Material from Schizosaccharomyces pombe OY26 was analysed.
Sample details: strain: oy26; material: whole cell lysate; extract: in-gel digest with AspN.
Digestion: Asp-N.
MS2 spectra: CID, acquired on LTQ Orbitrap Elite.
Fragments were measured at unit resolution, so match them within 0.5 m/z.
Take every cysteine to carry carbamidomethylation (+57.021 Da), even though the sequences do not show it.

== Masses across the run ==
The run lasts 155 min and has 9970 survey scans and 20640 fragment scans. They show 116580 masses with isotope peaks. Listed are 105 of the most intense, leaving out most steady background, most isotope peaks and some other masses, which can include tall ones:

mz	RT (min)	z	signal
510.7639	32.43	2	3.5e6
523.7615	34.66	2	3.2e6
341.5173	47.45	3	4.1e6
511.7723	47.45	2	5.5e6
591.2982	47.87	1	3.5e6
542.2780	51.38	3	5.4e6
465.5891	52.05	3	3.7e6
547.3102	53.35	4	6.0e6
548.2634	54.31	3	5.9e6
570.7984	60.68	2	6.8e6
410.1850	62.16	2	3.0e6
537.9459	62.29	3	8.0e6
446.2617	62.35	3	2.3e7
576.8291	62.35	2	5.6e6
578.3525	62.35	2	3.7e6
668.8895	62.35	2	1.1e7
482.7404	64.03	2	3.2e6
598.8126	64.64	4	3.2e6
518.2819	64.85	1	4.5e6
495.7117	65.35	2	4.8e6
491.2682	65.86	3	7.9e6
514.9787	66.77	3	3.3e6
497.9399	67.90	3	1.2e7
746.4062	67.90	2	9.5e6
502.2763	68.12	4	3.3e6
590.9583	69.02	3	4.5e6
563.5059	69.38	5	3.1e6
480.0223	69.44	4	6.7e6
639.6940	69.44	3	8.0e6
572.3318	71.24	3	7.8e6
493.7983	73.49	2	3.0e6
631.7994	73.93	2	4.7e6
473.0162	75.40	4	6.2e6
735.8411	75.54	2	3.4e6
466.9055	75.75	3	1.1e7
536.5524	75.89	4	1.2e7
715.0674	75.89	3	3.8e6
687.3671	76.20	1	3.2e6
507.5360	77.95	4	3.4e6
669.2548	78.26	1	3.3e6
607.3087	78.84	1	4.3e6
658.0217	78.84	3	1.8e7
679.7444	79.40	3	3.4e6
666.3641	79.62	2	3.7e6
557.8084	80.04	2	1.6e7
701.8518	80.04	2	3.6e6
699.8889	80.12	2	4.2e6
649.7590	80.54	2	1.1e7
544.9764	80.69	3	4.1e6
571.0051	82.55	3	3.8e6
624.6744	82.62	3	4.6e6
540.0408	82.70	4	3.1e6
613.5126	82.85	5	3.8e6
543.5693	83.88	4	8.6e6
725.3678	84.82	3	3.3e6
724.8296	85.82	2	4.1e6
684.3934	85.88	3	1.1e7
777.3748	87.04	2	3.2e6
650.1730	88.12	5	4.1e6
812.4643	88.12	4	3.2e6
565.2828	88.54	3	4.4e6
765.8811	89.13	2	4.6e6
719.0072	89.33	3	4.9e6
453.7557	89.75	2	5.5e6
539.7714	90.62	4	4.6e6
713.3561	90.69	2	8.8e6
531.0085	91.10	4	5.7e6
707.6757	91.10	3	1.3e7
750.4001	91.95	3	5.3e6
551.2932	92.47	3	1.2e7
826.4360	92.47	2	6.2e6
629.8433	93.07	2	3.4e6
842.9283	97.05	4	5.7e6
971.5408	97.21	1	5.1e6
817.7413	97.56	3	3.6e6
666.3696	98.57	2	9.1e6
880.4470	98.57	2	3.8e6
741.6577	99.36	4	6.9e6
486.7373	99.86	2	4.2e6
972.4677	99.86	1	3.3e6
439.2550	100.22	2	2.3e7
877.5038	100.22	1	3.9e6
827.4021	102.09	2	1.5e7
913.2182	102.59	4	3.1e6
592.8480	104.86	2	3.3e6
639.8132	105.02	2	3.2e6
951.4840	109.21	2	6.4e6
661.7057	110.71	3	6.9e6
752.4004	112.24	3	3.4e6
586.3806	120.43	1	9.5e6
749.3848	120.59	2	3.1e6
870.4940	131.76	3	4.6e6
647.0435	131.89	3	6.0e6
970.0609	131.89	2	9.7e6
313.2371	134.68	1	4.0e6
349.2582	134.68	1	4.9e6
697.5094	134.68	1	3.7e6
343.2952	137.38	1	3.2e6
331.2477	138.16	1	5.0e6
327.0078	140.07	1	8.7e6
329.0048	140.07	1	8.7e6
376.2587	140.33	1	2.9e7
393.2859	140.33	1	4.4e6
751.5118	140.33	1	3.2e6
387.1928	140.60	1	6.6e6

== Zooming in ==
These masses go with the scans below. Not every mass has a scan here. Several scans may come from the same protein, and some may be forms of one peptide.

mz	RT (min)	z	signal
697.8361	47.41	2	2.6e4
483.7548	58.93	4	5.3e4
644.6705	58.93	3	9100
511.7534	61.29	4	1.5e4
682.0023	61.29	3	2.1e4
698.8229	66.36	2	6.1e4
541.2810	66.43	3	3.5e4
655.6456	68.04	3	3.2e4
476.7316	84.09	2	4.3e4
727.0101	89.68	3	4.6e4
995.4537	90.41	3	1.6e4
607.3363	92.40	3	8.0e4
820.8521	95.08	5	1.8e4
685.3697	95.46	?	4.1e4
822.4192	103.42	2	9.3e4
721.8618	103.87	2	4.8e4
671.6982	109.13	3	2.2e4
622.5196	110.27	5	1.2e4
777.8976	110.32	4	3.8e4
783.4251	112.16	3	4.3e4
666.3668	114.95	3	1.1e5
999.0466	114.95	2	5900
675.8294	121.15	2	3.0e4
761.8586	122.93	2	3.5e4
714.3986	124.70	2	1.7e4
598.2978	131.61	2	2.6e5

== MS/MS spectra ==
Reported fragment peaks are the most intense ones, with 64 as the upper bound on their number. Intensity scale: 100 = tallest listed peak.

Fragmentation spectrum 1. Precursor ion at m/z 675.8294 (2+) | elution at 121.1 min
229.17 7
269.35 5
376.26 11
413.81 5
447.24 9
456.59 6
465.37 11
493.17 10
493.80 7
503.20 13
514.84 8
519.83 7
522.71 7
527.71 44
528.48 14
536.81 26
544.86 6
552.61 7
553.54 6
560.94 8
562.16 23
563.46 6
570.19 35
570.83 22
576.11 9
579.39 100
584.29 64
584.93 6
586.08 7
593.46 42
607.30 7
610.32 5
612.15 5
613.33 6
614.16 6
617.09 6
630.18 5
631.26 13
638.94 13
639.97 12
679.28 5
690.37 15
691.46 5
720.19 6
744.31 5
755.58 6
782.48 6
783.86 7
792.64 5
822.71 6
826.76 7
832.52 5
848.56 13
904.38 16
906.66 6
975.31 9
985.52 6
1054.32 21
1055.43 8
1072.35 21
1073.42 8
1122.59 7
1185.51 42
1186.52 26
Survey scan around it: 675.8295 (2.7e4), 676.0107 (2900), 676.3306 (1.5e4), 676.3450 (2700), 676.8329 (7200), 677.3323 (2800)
Potential peptides:
1. DLFACLQHSLF, probability 99%
Fragment assignments: 229.17 [b2], 376.26 [b3], 447.24 [b4], 493.17 [b8^2+], 503.20 [y4], 527.71 [b9-H2O^2+], 536.81 [b9^2+], 584.29 [b10-H2O^2+], 593.46 [b10^2+], 607.30 [b5], 613.33 [y5-H2O], 631.26 [y5], 720.19 [b6], 744.31 [y6], 904.38 [y7], 975.31 [y8], 985.52 [b8], 1072.35 [b9], 1073.42 [b9 M+1], 1122.59 [y9], 1185.51 [b10], 1186.52 [b10 M+1]

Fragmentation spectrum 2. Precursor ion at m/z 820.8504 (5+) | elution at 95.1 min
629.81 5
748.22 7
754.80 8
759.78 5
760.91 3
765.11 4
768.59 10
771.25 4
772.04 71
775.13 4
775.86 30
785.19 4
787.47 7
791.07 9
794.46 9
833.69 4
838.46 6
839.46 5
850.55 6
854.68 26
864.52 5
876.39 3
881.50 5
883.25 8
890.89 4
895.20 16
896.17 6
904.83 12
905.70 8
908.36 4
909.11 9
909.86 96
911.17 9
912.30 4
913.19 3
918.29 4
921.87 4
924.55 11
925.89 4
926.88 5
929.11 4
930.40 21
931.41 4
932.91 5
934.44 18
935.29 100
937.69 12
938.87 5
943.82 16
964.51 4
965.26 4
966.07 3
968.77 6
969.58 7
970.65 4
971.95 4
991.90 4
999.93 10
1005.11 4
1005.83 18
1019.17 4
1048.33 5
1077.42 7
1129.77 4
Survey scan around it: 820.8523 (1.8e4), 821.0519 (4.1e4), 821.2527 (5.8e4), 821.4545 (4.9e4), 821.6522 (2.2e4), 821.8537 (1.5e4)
Potential peptides: unassigned

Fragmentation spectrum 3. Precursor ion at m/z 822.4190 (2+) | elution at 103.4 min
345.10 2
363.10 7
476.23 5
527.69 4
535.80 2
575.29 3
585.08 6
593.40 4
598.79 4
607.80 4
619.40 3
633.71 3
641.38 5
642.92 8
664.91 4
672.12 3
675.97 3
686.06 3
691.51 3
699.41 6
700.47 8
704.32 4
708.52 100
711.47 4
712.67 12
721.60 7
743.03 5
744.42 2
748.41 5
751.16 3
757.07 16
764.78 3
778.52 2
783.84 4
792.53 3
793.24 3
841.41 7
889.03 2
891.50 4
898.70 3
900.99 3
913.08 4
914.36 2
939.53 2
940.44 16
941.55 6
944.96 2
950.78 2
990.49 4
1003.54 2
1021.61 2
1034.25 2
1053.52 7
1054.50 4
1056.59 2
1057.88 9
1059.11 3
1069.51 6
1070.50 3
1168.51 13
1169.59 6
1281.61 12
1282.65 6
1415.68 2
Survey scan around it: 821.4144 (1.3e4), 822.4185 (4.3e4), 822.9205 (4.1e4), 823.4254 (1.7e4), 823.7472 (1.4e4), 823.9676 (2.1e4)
Potential peptides:
1. DIPNGKSDLEVLCAL, probability 99%
Fragment assignments: 345.10 [y3-H2O], 363.10 [y3], 476.23 [y4], 575.29 [y5], 704.32 [y6], 708.52 [y13^2+], 757.07 [b14^2+], 914.36 [y8-H2O], 940.44 [b9], 941.55 [b9 M+1], 1069.51 [b10], 1070.50 [b10 M+1], 1168.51 [b11], 1169.59 [b11 M+1], 1281.61 [b12], 1282.65 [b12 M+1], 1415.68 [y13]

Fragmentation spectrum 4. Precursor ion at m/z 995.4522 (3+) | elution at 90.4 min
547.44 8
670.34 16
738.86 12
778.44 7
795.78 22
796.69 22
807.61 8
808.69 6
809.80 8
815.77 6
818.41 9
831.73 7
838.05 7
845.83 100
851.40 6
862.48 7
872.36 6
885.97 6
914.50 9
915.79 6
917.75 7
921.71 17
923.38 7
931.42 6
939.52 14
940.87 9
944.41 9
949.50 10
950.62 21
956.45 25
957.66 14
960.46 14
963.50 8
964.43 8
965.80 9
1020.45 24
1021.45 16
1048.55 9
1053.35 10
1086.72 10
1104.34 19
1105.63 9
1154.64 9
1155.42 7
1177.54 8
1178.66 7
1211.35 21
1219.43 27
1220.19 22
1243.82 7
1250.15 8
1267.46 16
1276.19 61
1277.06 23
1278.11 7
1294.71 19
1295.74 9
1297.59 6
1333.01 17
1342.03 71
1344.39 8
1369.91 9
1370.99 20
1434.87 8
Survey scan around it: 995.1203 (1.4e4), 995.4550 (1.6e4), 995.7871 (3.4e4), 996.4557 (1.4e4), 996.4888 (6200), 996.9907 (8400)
Potential peptides:
1. DSLHEHVMAPSSANNVSTEEATELMGQV picked at isotope +1, probability 75%
2. DSLHEHVMAPSSANN(+0.98)VSTEEATELMGQV, probability 10%
3. DSLHEHVMAPSSAN(+0.98)NVSTEEATELMGQV, probability 5%
Fragment assignments under the best match: 547.44 [y5], 738.86 [b14^2+], 795.78 [b15^2+], 818.41 [b7], 845.83 [b16^2+], 931.42 [b8-H2O], 939.52 [b18^2+], 949.50 [b8], 960.46 [y9-NH3], 1020.45 [b9], 1021.45 [b9 M+1], 1104.34 [b21^2+], 1154.64 [b22^2+], 1219.43 [b23^2+], 1294.71 [y12], 1295.74 [y12 M+1], 1369.91 [b26^2+], 1434.87 [y27^2+]

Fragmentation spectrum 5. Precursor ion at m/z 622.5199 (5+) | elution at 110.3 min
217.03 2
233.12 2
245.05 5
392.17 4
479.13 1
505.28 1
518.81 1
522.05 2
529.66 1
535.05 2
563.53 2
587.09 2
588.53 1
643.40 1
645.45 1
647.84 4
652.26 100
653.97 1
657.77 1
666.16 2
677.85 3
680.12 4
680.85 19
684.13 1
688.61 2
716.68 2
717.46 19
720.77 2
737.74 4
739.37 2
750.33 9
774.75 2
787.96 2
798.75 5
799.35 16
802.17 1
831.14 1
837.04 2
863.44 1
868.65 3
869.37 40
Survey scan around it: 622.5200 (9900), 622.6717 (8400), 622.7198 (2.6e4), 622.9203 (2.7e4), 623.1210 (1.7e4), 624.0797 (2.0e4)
Potential peptides:
1. DEFIPIFSEVDRIAFHKFLSENTKPE, probability 90%
Fragment assignments: 217.03 [a2], 392.17 [b3], 677.85 [y17^3+], 717.46 [y6], 720.77 [y18^3+]

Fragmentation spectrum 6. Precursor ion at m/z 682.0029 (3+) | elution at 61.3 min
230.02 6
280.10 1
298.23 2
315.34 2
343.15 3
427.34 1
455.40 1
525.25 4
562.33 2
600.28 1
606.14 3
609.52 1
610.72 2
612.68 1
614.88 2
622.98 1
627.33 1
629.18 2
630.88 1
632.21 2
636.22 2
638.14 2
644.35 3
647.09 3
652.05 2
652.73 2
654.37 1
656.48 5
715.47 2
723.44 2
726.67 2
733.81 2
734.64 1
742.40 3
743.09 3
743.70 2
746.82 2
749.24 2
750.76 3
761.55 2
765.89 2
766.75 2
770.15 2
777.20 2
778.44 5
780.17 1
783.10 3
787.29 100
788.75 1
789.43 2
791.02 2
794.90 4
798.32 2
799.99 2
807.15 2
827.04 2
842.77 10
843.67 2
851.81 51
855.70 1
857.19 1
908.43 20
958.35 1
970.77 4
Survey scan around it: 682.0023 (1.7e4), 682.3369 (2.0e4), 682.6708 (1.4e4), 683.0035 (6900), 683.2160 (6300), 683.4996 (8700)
Potential peptides:
1. DNIEPSEMYRNHLVQKA, probability 90%
Fragment assignments: 230.02 [b2], 343.15 [b3], 656.48 [b6], 787.29 [y13^2+], 842.77 [y14-H2O^2+ or y14-NH3^2+], 851.81 [y14^2+], 908.43 [y15^2+]

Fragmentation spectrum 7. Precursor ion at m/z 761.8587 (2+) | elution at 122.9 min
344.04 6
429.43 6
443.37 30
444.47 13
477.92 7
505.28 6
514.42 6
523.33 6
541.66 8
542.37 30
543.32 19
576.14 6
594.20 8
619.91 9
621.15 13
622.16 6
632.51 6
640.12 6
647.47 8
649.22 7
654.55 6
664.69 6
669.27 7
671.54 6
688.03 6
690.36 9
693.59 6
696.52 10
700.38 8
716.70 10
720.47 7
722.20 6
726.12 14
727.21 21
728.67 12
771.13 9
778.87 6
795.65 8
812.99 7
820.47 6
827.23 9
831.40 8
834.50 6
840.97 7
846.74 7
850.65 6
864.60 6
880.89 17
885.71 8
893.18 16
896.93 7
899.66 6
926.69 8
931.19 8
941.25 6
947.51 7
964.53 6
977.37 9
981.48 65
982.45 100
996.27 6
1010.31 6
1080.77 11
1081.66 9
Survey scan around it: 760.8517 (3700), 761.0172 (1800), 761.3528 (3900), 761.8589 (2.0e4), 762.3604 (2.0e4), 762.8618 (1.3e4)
Potential peptides:
1. DDLVVPFCEAASSL, probability 30%
Fragment assignments: 443.37 [b4], 444.47 [b4 M+1], 514.42 [a5], 542.37 [b5], 981.48 [y9], 1080.77 [y10], 1081.66 [y10 M+1]

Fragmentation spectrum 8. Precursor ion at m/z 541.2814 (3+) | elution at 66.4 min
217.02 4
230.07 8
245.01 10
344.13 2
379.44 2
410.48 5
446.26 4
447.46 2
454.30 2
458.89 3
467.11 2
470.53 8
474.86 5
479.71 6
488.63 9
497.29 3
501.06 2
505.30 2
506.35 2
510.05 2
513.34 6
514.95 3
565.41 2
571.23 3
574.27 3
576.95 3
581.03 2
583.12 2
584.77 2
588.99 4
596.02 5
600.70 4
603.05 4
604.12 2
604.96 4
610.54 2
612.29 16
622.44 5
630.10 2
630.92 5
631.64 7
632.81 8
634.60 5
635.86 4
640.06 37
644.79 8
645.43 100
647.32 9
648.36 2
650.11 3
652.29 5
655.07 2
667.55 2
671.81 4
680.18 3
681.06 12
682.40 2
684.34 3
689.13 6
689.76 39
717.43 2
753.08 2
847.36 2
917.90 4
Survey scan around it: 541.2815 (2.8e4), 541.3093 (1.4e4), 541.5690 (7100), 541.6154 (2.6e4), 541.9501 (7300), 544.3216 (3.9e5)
Potential peptides:
1. DEVARLYQNSTRAV, probability 99%
Fragment assignments: 245.01 [b2], 344.13 [b3], 446.26 [y4], 488.63 [b8^2+], 571.23 [b5], 640.06 [y11^2+], 647.32 [y6], 648.36 [y6 M+1], 684.34 [b6], 689.76 [y12^2+], 753.08 [b13^2+], 847.36 [b7]

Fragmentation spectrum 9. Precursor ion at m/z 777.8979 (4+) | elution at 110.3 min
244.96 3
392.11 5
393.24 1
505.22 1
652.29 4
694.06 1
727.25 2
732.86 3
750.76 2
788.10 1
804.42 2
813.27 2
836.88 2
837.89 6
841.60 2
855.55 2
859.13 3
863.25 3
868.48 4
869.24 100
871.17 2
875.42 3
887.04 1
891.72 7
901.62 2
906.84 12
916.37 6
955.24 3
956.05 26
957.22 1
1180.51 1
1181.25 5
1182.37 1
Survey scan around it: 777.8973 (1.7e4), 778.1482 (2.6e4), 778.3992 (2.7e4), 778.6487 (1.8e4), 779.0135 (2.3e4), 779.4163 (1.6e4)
Potential peptides:
1. DEFIPIFSEVDRIAFHKFLSENTKPE, probability 60%
Fragment assignments: 392.11 [b3], 393.24 [b3 M+1], 505.22 [b4], 804.42 [y7], 869.24 [y22^3+], 906.84 [y23^3+ or b23-H2O^3+]

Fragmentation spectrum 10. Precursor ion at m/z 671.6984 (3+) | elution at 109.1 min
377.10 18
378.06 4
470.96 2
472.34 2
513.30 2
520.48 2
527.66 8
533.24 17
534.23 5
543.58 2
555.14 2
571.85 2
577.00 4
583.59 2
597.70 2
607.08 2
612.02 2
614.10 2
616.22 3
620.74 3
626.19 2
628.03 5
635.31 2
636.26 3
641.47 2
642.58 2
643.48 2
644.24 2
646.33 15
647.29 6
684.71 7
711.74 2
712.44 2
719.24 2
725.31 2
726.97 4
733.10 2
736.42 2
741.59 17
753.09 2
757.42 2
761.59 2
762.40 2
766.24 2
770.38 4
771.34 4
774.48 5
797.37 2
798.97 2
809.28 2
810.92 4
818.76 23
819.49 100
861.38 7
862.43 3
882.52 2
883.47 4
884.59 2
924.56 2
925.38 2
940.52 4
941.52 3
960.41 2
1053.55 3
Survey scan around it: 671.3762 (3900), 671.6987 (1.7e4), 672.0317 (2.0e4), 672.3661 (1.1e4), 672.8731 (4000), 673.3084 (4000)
Potential peptides:
1. DEGKNIILGIVSQLRPNM(+15.99), probability 99%
Fragment assignments: 377.10 [y3], 378.06 [y3 M+1], 527.66 [b10^2+], 533.24 [y4], 534.23 [y4 M+1], 577.00 [b11^2+], 646.33 [y5], 647.29 [y5 M+1], 770.38 [b7], 774.48 [y6], 818.76 [b15^2+], 861.38 [y7], 862.43 [y7 M+1], 883.47 [b8], 884.59 [b8 M+1], 940.52 [b9], 941.52 [b9 M+1], 960.41 [y8], 1053.55 [b10]

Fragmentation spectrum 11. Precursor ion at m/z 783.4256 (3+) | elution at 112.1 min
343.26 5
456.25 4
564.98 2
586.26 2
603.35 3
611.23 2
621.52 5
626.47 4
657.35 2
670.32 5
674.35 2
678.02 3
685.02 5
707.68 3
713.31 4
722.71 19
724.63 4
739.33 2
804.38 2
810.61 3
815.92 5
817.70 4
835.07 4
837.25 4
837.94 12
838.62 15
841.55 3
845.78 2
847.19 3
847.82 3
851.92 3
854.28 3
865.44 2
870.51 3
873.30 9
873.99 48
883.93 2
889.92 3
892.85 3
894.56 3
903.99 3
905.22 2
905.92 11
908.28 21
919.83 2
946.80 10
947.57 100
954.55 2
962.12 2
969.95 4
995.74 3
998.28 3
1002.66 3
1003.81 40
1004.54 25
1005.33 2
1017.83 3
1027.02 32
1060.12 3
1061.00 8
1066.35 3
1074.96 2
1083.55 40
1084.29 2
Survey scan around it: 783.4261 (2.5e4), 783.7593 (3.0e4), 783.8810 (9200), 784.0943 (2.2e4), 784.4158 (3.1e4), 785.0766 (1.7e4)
Potential peptides:
1. DNILFAINNLSQLNFNEKLK, probability 90%
Fragment assignments: 343.26 [b3], 456.25 [b4], 586.26 [b5-NH3], 603.35 [b5], 657.35 [b6-NH3], 674.35 [b6], 724.63 [y12^2+], 837.94 [y14^2+], 873.30 [y15^2+ or a8], 946.80 [y16^2+], 1003.81 [y17^2+], 1060.12 [y18^2+]

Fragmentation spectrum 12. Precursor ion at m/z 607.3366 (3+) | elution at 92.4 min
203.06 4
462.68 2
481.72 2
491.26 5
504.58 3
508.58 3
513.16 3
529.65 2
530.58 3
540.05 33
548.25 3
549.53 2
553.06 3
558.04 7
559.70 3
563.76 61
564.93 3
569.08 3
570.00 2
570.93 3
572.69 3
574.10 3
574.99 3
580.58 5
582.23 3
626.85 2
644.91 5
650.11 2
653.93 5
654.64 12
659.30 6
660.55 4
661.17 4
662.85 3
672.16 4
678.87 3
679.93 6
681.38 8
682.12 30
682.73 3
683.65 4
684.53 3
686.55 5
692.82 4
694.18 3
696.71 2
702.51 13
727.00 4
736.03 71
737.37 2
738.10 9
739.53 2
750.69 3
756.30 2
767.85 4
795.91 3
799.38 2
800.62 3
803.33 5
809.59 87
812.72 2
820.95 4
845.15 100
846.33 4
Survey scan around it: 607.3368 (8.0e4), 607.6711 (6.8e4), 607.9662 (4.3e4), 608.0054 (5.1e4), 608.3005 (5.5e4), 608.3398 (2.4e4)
Potential peptides:
1. DVKPKSVGLPTNAYFAI, probability 99%
Fragment assignments: 203.06 [y2], 540.05 [b15^3+], 563.76 [b16^3+], 654.64 [b13^2+], 681.38 [y6-NH3], 682.12 [y13-H2O^2+], 736.03 [b14^2+], 799.38 [y7], 809.59 [b15^2+], 845.15 [b16^2+]

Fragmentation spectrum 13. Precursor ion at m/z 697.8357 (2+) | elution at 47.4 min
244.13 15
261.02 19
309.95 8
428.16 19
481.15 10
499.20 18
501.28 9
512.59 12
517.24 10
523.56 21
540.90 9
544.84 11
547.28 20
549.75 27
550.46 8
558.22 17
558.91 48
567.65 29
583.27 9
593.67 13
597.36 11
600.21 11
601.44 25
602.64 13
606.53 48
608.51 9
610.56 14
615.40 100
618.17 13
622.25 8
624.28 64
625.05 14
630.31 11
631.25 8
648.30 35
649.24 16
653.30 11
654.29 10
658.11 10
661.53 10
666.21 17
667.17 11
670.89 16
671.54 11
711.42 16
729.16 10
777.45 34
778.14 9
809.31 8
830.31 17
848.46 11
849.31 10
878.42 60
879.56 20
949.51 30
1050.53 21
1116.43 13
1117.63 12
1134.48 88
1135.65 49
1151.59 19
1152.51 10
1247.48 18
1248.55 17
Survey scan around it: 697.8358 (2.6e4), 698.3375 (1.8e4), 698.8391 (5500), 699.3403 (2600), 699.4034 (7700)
Potential peptides:
1. DQTTATETKSAIE, probability 99%
Fragment assignments: 244.13 [b2], 261.02 [y2], 428.16 [b4-H2O], 499.20 [b5-H2O], 517.24 [b5], 547.28 [y5], 600.21 [b6-H2O], 618.17 [b6], 624.28 [b12^2+], 630.31 [y6-H2O], 648.30 [y6], 649.24 [y6 M+1], 777.45 [y7], 830.31 [b8-H2O], 848.46 [b8], 878.42 [y8], 879.56 [y8 M+1], 949.51 [y9], 1050.53 [y10], 1116.43 [b11-H2O], 1134.48 [b11], 1135.65 [b11 M+1], 1151.59 [y11], 1152.51 [y11 M+1], 1247.48 [b12], 1248.55 [b12 M+1]

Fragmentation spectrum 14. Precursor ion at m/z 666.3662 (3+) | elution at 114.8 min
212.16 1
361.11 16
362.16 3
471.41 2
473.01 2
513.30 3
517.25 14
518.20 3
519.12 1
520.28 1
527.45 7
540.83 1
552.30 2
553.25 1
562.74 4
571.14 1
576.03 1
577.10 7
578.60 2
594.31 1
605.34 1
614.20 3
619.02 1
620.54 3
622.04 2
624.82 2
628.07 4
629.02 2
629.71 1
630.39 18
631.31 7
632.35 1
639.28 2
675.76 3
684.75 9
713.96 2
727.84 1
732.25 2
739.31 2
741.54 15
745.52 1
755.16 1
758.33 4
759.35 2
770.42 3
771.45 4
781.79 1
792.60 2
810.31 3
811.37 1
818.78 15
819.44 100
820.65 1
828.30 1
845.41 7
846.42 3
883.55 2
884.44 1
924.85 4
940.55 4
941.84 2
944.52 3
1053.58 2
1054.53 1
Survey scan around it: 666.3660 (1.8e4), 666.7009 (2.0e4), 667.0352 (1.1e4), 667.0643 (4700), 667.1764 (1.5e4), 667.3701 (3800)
Relative to scan 10, this peptide measures about 16.00 Da lighter. Recurring here: scan 10's b7, b8, b9, b10 and b10^2+. Shifted by that mass: scan 10's y3 to 361.11, y4 to 517.25, y5 to 630.39, y6 to 758.33, y7 to 845.41.
Potential peptides:
1. DEGKNIILGIVSQLRPNM, probability 99%
Fragment assignments: 361.11 [y3], 362.16 [y3 M+1], 517.25 [y4], 518.20 [y4 M+1], 527.45 [b10^2+], 620.54 [b12^2+], 630.39 [y5], 631.31 [y5 M+1], 639.28 [b6-H2O], 684.75 [b13^2+], 758.33 [y6], 759.35 [y6 M+1], 770.42 [b7], 819.44 [b15^2+], 845.41 [y7], 846.42 [y7 M+1], 883.55 [b8], 884.44 [b8 M+1], 940.55 [b9], 944.52 [y8], 1053.58 [b10], 1054.53 [b10 M+1]

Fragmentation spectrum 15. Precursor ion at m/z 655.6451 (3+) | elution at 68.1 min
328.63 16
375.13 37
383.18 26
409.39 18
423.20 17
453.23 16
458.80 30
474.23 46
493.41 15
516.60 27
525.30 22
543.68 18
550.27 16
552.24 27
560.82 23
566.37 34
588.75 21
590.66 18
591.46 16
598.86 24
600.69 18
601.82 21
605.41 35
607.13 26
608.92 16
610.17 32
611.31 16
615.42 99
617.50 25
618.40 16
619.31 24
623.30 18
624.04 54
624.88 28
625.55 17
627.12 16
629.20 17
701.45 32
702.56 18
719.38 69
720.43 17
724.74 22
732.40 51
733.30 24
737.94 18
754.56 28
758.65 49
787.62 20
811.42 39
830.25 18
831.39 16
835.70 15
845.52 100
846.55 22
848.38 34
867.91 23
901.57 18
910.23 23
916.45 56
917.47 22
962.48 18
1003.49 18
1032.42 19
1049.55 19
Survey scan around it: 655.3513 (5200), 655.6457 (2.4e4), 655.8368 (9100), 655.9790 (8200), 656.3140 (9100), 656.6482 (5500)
Potential peptides:
1. DSIREMIASNENTEVEK, probability 99%
Fragment assignments: 375.13 [y3], 423.20 [b7^2+], 458.80 [b8^2+], 493.41 [b9-H2O^2+], 525.30 [y9^2+], 560.82 [y10^2+], 605.41 [y5], 617.50 [y11^2+ or y16^3+], 624.04 [b11^2+], 719.38 [y6], 720.43 [y6 M+1], 732.40 [b6], 733.30 [b6 M+1], 845.52 [b15^2+ or b7], 848.38 [y7], 910.23 [b16^2+], 916.45 [b8], 917.47 [b8 M+1], 962.48 [y8], 1003.49 [b9], 1049.55 [y9]

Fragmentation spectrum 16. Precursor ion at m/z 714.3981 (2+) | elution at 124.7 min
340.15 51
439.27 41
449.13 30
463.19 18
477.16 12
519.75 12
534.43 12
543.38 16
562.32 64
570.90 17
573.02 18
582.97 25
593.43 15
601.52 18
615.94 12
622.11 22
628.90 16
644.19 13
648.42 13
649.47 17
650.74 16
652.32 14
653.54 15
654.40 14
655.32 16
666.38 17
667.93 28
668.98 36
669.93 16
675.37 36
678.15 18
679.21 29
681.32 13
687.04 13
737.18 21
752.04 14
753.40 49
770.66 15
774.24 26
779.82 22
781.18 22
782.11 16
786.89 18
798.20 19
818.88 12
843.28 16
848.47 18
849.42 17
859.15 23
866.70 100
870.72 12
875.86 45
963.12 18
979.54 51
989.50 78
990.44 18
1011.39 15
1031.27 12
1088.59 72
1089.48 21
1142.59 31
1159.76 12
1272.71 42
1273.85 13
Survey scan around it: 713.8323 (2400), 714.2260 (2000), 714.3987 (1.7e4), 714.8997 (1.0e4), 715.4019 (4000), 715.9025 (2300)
Potential peptides:
1. DVAYLINSLVAIH, probability 98%
Fragment assignments: 340.15 [y3], 439.27 [y4], 449.13 [b4], 562.32 [b5], 675.37 [b6], 753.40 [y7], 848.47 [y8-H2O or a8], 979.54 [y9], 989.50 [b9], 990.44 [b9 M+1], 1088.59 [b10], 1089.48 [b10 M+1], 1142.59 [y10], 1159.76 [b11], 1272.71 [b12], 1273.85 [b12 M+1]

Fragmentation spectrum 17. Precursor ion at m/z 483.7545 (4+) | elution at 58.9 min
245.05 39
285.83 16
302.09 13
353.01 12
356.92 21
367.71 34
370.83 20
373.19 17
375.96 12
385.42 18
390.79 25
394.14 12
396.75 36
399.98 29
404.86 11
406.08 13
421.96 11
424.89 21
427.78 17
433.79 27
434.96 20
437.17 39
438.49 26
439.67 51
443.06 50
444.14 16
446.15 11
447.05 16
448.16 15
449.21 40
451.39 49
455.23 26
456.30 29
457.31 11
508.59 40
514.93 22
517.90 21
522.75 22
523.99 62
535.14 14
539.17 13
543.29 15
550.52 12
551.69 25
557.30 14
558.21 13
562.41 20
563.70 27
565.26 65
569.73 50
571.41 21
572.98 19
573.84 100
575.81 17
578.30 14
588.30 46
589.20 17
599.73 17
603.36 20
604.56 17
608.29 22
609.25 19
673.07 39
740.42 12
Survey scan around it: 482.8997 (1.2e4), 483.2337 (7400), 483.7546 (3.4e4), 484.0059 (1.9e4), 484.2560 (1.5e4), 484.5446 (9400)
Potential peptides:
1. DRIAFHKFLSENTKPE, probability 99%
Fragment assignments: 245.05 [y2], 373.19 [y3], 449.21 [b11^3+], 456.30 [b4], 457.31 [b4 M+1], 508.59 [b8^2+], 565.26 [b9^2+], 588.30 [y5], 589.20 [y5 M+1], 603.36 [b5], 608.29 [b10^2+], 673.07 [b11^2+], 740.42 [b6]

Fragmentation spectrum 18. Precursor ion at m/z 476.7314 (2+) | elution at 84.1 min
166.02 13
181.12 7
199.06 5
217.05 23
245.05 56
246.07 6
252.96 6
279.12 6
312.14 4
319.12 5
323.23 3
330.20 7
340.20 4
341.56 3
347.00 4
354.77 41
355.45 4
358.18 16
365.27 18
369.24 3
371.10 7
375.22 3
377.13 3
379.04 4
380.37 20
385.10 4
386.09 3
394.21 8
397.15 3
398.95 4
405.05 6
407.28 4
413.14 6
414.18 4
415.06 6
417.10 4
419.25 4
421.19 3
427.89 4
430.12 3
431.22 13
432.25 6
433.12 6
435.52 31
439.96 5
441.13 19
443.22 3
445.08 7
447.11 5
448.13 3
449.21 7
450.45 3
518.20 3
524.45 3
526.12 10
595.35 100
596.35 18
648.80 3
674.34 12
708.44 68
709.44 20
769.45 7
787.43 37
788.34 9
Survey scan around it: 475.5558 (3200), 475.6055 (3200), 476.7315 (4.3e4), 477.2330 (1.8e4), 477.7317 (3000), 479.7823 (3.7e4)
Potential peptides:
1. DEICRLF, probability 99%
Fragment assignments: 166.02 [y1], 217.05 [a2], 245.05 [b2], 279.12 [y2], 330.20 [a3], 340.20 [b3-H2O], 354.77 [y5^2+], 358.18 [b3], 518.20 [b4], 595.35 [y4], 596.35 [y4 M+1], 674.34 [b5], 708.44 [y5], 709.44 [y5 M+1], 769.45 [b6-H2O], 787.43 [b6], 788.34 [b6 M+1]

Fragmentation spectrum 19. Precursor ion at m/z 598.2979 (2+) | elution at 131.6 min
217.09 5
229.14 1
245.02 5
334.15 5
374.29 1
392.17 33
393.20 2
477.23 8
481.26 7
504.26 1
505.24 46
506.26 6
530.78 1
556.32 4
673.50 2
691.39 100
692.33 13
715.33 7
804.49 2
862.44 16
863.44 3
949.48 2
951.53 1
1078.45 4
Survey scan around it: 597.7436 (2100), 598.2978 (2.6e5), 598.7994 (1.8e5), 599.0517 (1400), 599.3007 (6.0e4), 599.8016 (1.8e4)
Potential peptides:
1. DEFIPIFSEV, probability 99%
Fragment assignments: 217.09 [a2], 229.14 [y2-H2O], 245.02 [b2], 334.15 [y3], 392.17 [b3], 393.20 [b3 M+1], 477.23 [a4], 481.26 [y4], 505.24 [b4], 506.26 [b4 M+1], 673.50 [y6-H2O], 691.39 [y6], 692.33 [y6 M+1], 715.33 [b6], 804.49 [y7], 862.44 [b7], 863.44 [b7 M+1], 949.48 [b8], 951.53 [y8], 1078.45 [b9]

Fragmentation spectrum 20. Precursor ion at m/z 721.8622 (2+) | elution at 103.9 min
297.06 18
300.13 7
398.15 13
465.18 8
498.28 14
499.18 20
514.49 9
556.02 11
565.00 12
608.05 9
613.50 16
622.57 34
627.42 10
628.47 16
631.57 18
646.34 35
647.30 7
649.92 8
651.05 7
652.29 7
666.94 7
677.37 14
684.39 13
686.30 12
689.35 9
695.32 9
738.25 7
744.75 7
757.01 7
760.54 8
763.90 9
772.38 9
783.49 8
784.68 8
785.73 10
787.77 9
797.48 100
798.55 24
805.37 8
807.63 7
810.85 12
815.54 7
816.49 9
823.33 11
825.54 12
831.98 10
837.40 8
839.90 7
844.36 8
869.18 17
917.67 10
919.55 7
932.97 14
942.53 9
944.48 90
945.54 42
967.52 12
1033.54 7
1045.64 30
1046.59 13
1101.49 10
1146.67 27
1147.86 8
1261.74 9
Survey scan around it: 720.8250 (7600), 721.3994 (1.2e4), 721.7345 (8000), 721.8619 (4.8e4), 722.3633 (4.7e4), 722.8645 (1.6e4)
Potential peptides:
1. DLLREGLFTTDY, probability 99%
Fragment assignments: 297.06 [y2], 398.15 [y3], 498.28 [b4], 499.18 [y4], 608.05 [y10^2+], 627.42 [b5], 631.57 [b11^2+], 646.34 [y5], 647.30 [y5 M+1], 684.39 [b6], 797.48 [b7], 798.55 [b7 M+1], 816.49 [y7], 944.48 [b8], 1045.64 [b9], 1046.59 [b9 M+1], 1101.49 [y9], 1146.67 [b10], 1147.86 [b10 M+1], 1261.74 [b11]

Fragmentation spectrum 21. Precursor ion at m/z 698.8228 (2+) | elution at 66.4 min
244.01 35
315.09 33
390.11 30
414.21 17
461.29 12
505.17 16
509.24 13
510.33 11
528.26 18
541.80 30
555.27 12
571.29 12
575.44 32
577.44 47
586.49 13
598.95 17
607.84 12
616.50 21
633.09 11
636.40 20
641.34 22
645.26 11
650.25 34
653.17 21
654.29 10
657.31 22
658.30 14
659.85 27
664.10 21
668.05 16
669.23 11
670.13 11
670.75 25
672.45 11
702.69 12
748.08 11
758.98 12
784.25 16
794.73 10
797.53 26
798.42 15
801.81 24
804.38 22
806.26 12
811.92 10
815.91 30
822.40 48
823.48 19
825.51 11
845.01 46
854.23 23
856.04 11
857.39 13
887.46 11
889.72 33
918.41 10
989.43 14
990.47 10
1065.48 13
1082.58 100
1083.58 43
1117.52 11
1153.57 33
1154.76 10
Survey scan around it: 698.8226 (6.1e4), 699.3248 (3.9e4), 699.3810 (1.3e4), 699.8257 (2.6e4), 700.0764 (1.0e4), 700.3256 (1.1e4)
Potential peptides:
1. DQAPYEPSTKNF, probability 95%
Fragment assignments: 244.01 [b2], 315.09 [b3], 509.24 [y4], 541.80 [y9^2+], 575.44 [b5], 577.44 [y10^2+], 641.34 [y11^2+], 784.25 [b7-NH3], 804.38 [y7-H2O], 822.40 [y7], 823.48 [y7 M+1], 989.43 [b9], 990.47 [b9 M+1], 1065.48 [y9-NH3], 1082.58 [y9], 1083.58 [y9 M+1], 1117.52 [b10], 1153.57 [y10], 1154.76 [y10 M+1]

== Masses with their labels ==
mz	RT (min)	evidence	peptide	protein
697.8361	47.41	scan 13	DQTTATETKSAIE	SPCC23B6.01c
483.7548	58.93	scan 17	DRIAFHKFLSENTKPE	SPCC23B6.01c
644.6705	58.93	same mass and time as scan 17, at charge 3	DRIAFHKFLSENTKPE	SPCC23B6.01c
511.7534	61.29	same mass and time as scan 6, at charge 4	DNIEPSEMYRNHLVQKA	not1
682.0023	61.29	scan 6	DNIEPSEMYRNHLVQKA	not1
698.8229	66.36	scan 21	DQAPYEPSTKNF	spt6
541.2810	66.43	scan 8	DEVARLYQNSTRAV	spt6
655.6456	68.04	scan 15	DSIREMIASNENTEVEK	not1
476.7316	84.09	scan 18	DEICRLF	not1
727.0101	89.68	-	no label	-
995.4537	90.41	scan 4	DSLHEHVMAPSSANNVSTEEATELMGQV picked at isotope +1 (uncertain)	not1
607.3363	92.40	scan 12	DVKPKSVGLPTNAYFAI	rpn8
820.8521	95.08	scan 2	no label	-
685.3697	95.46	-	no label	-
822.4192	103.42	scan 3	DIPNGKSDLEVLCAL	SPCC23B6.01c
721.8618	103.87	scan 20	DLLREGLFTTDY	not1
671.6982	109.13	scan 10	DEGKNIILGIVSQLRPNM(+15.99)	SPCC23B6.01c
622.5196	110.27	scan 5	DEFIPIFSEVDRIAFHKFLSENTKPE	SPCC23B6.01c
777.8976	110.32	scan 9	DEFIPIFSEVDRIAFHKFLSENTKPE (uncertain)	SPCC23B6.01c, if the peptide is right
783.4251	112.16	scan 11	DNILFAINNLSQLNFNEKLK	not1
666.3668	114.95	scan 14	DEGKNIILGIVSQLRPNM	SPCC23B6.01c
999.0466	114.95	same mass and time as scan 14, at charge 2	DEGKNIILGIVSQLRPNM	SPCC23B6.01c
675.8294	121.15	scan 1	DLFACLQHSLF	not1
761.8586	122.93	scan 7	DDLVVPFCEAASSL (only a guess)	spt6, if the peptide is right
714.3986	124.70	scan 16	DVAYLINSLVAIH	not1
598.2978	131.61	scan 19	DEFIPIFSEV	SPCC23B6.01c

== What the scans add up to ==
- Scans 1, 4, 6, 11, 15, 16, 18 and 20: 8 peptides of General negative regulator of transcription subunit 1 (not1, P87112). These scans cover residues 206-217, 276-288, 704-714, 808-824, 869-888, 1065-1081 and 2066-2100 of its 2100 residues.
- Scans 3, 5, 10, 13, 14, 17 and 19: 6 peptides of Oxysterol-binding protein homolog C23B6.01c (SPCC23B6.01c, Q9UUA1). These scans cover residues 15-32, 319-331 and 366-406 of its 479 residues. Scan 9 may belong here too.
- Scans 8 and 21: 2 peptides of Transcription elongation factor spt6 (spt6, Q09915). These scans cover residues 670-681 and 777-790 of its 1365 residues. Scan 7 may belong here too.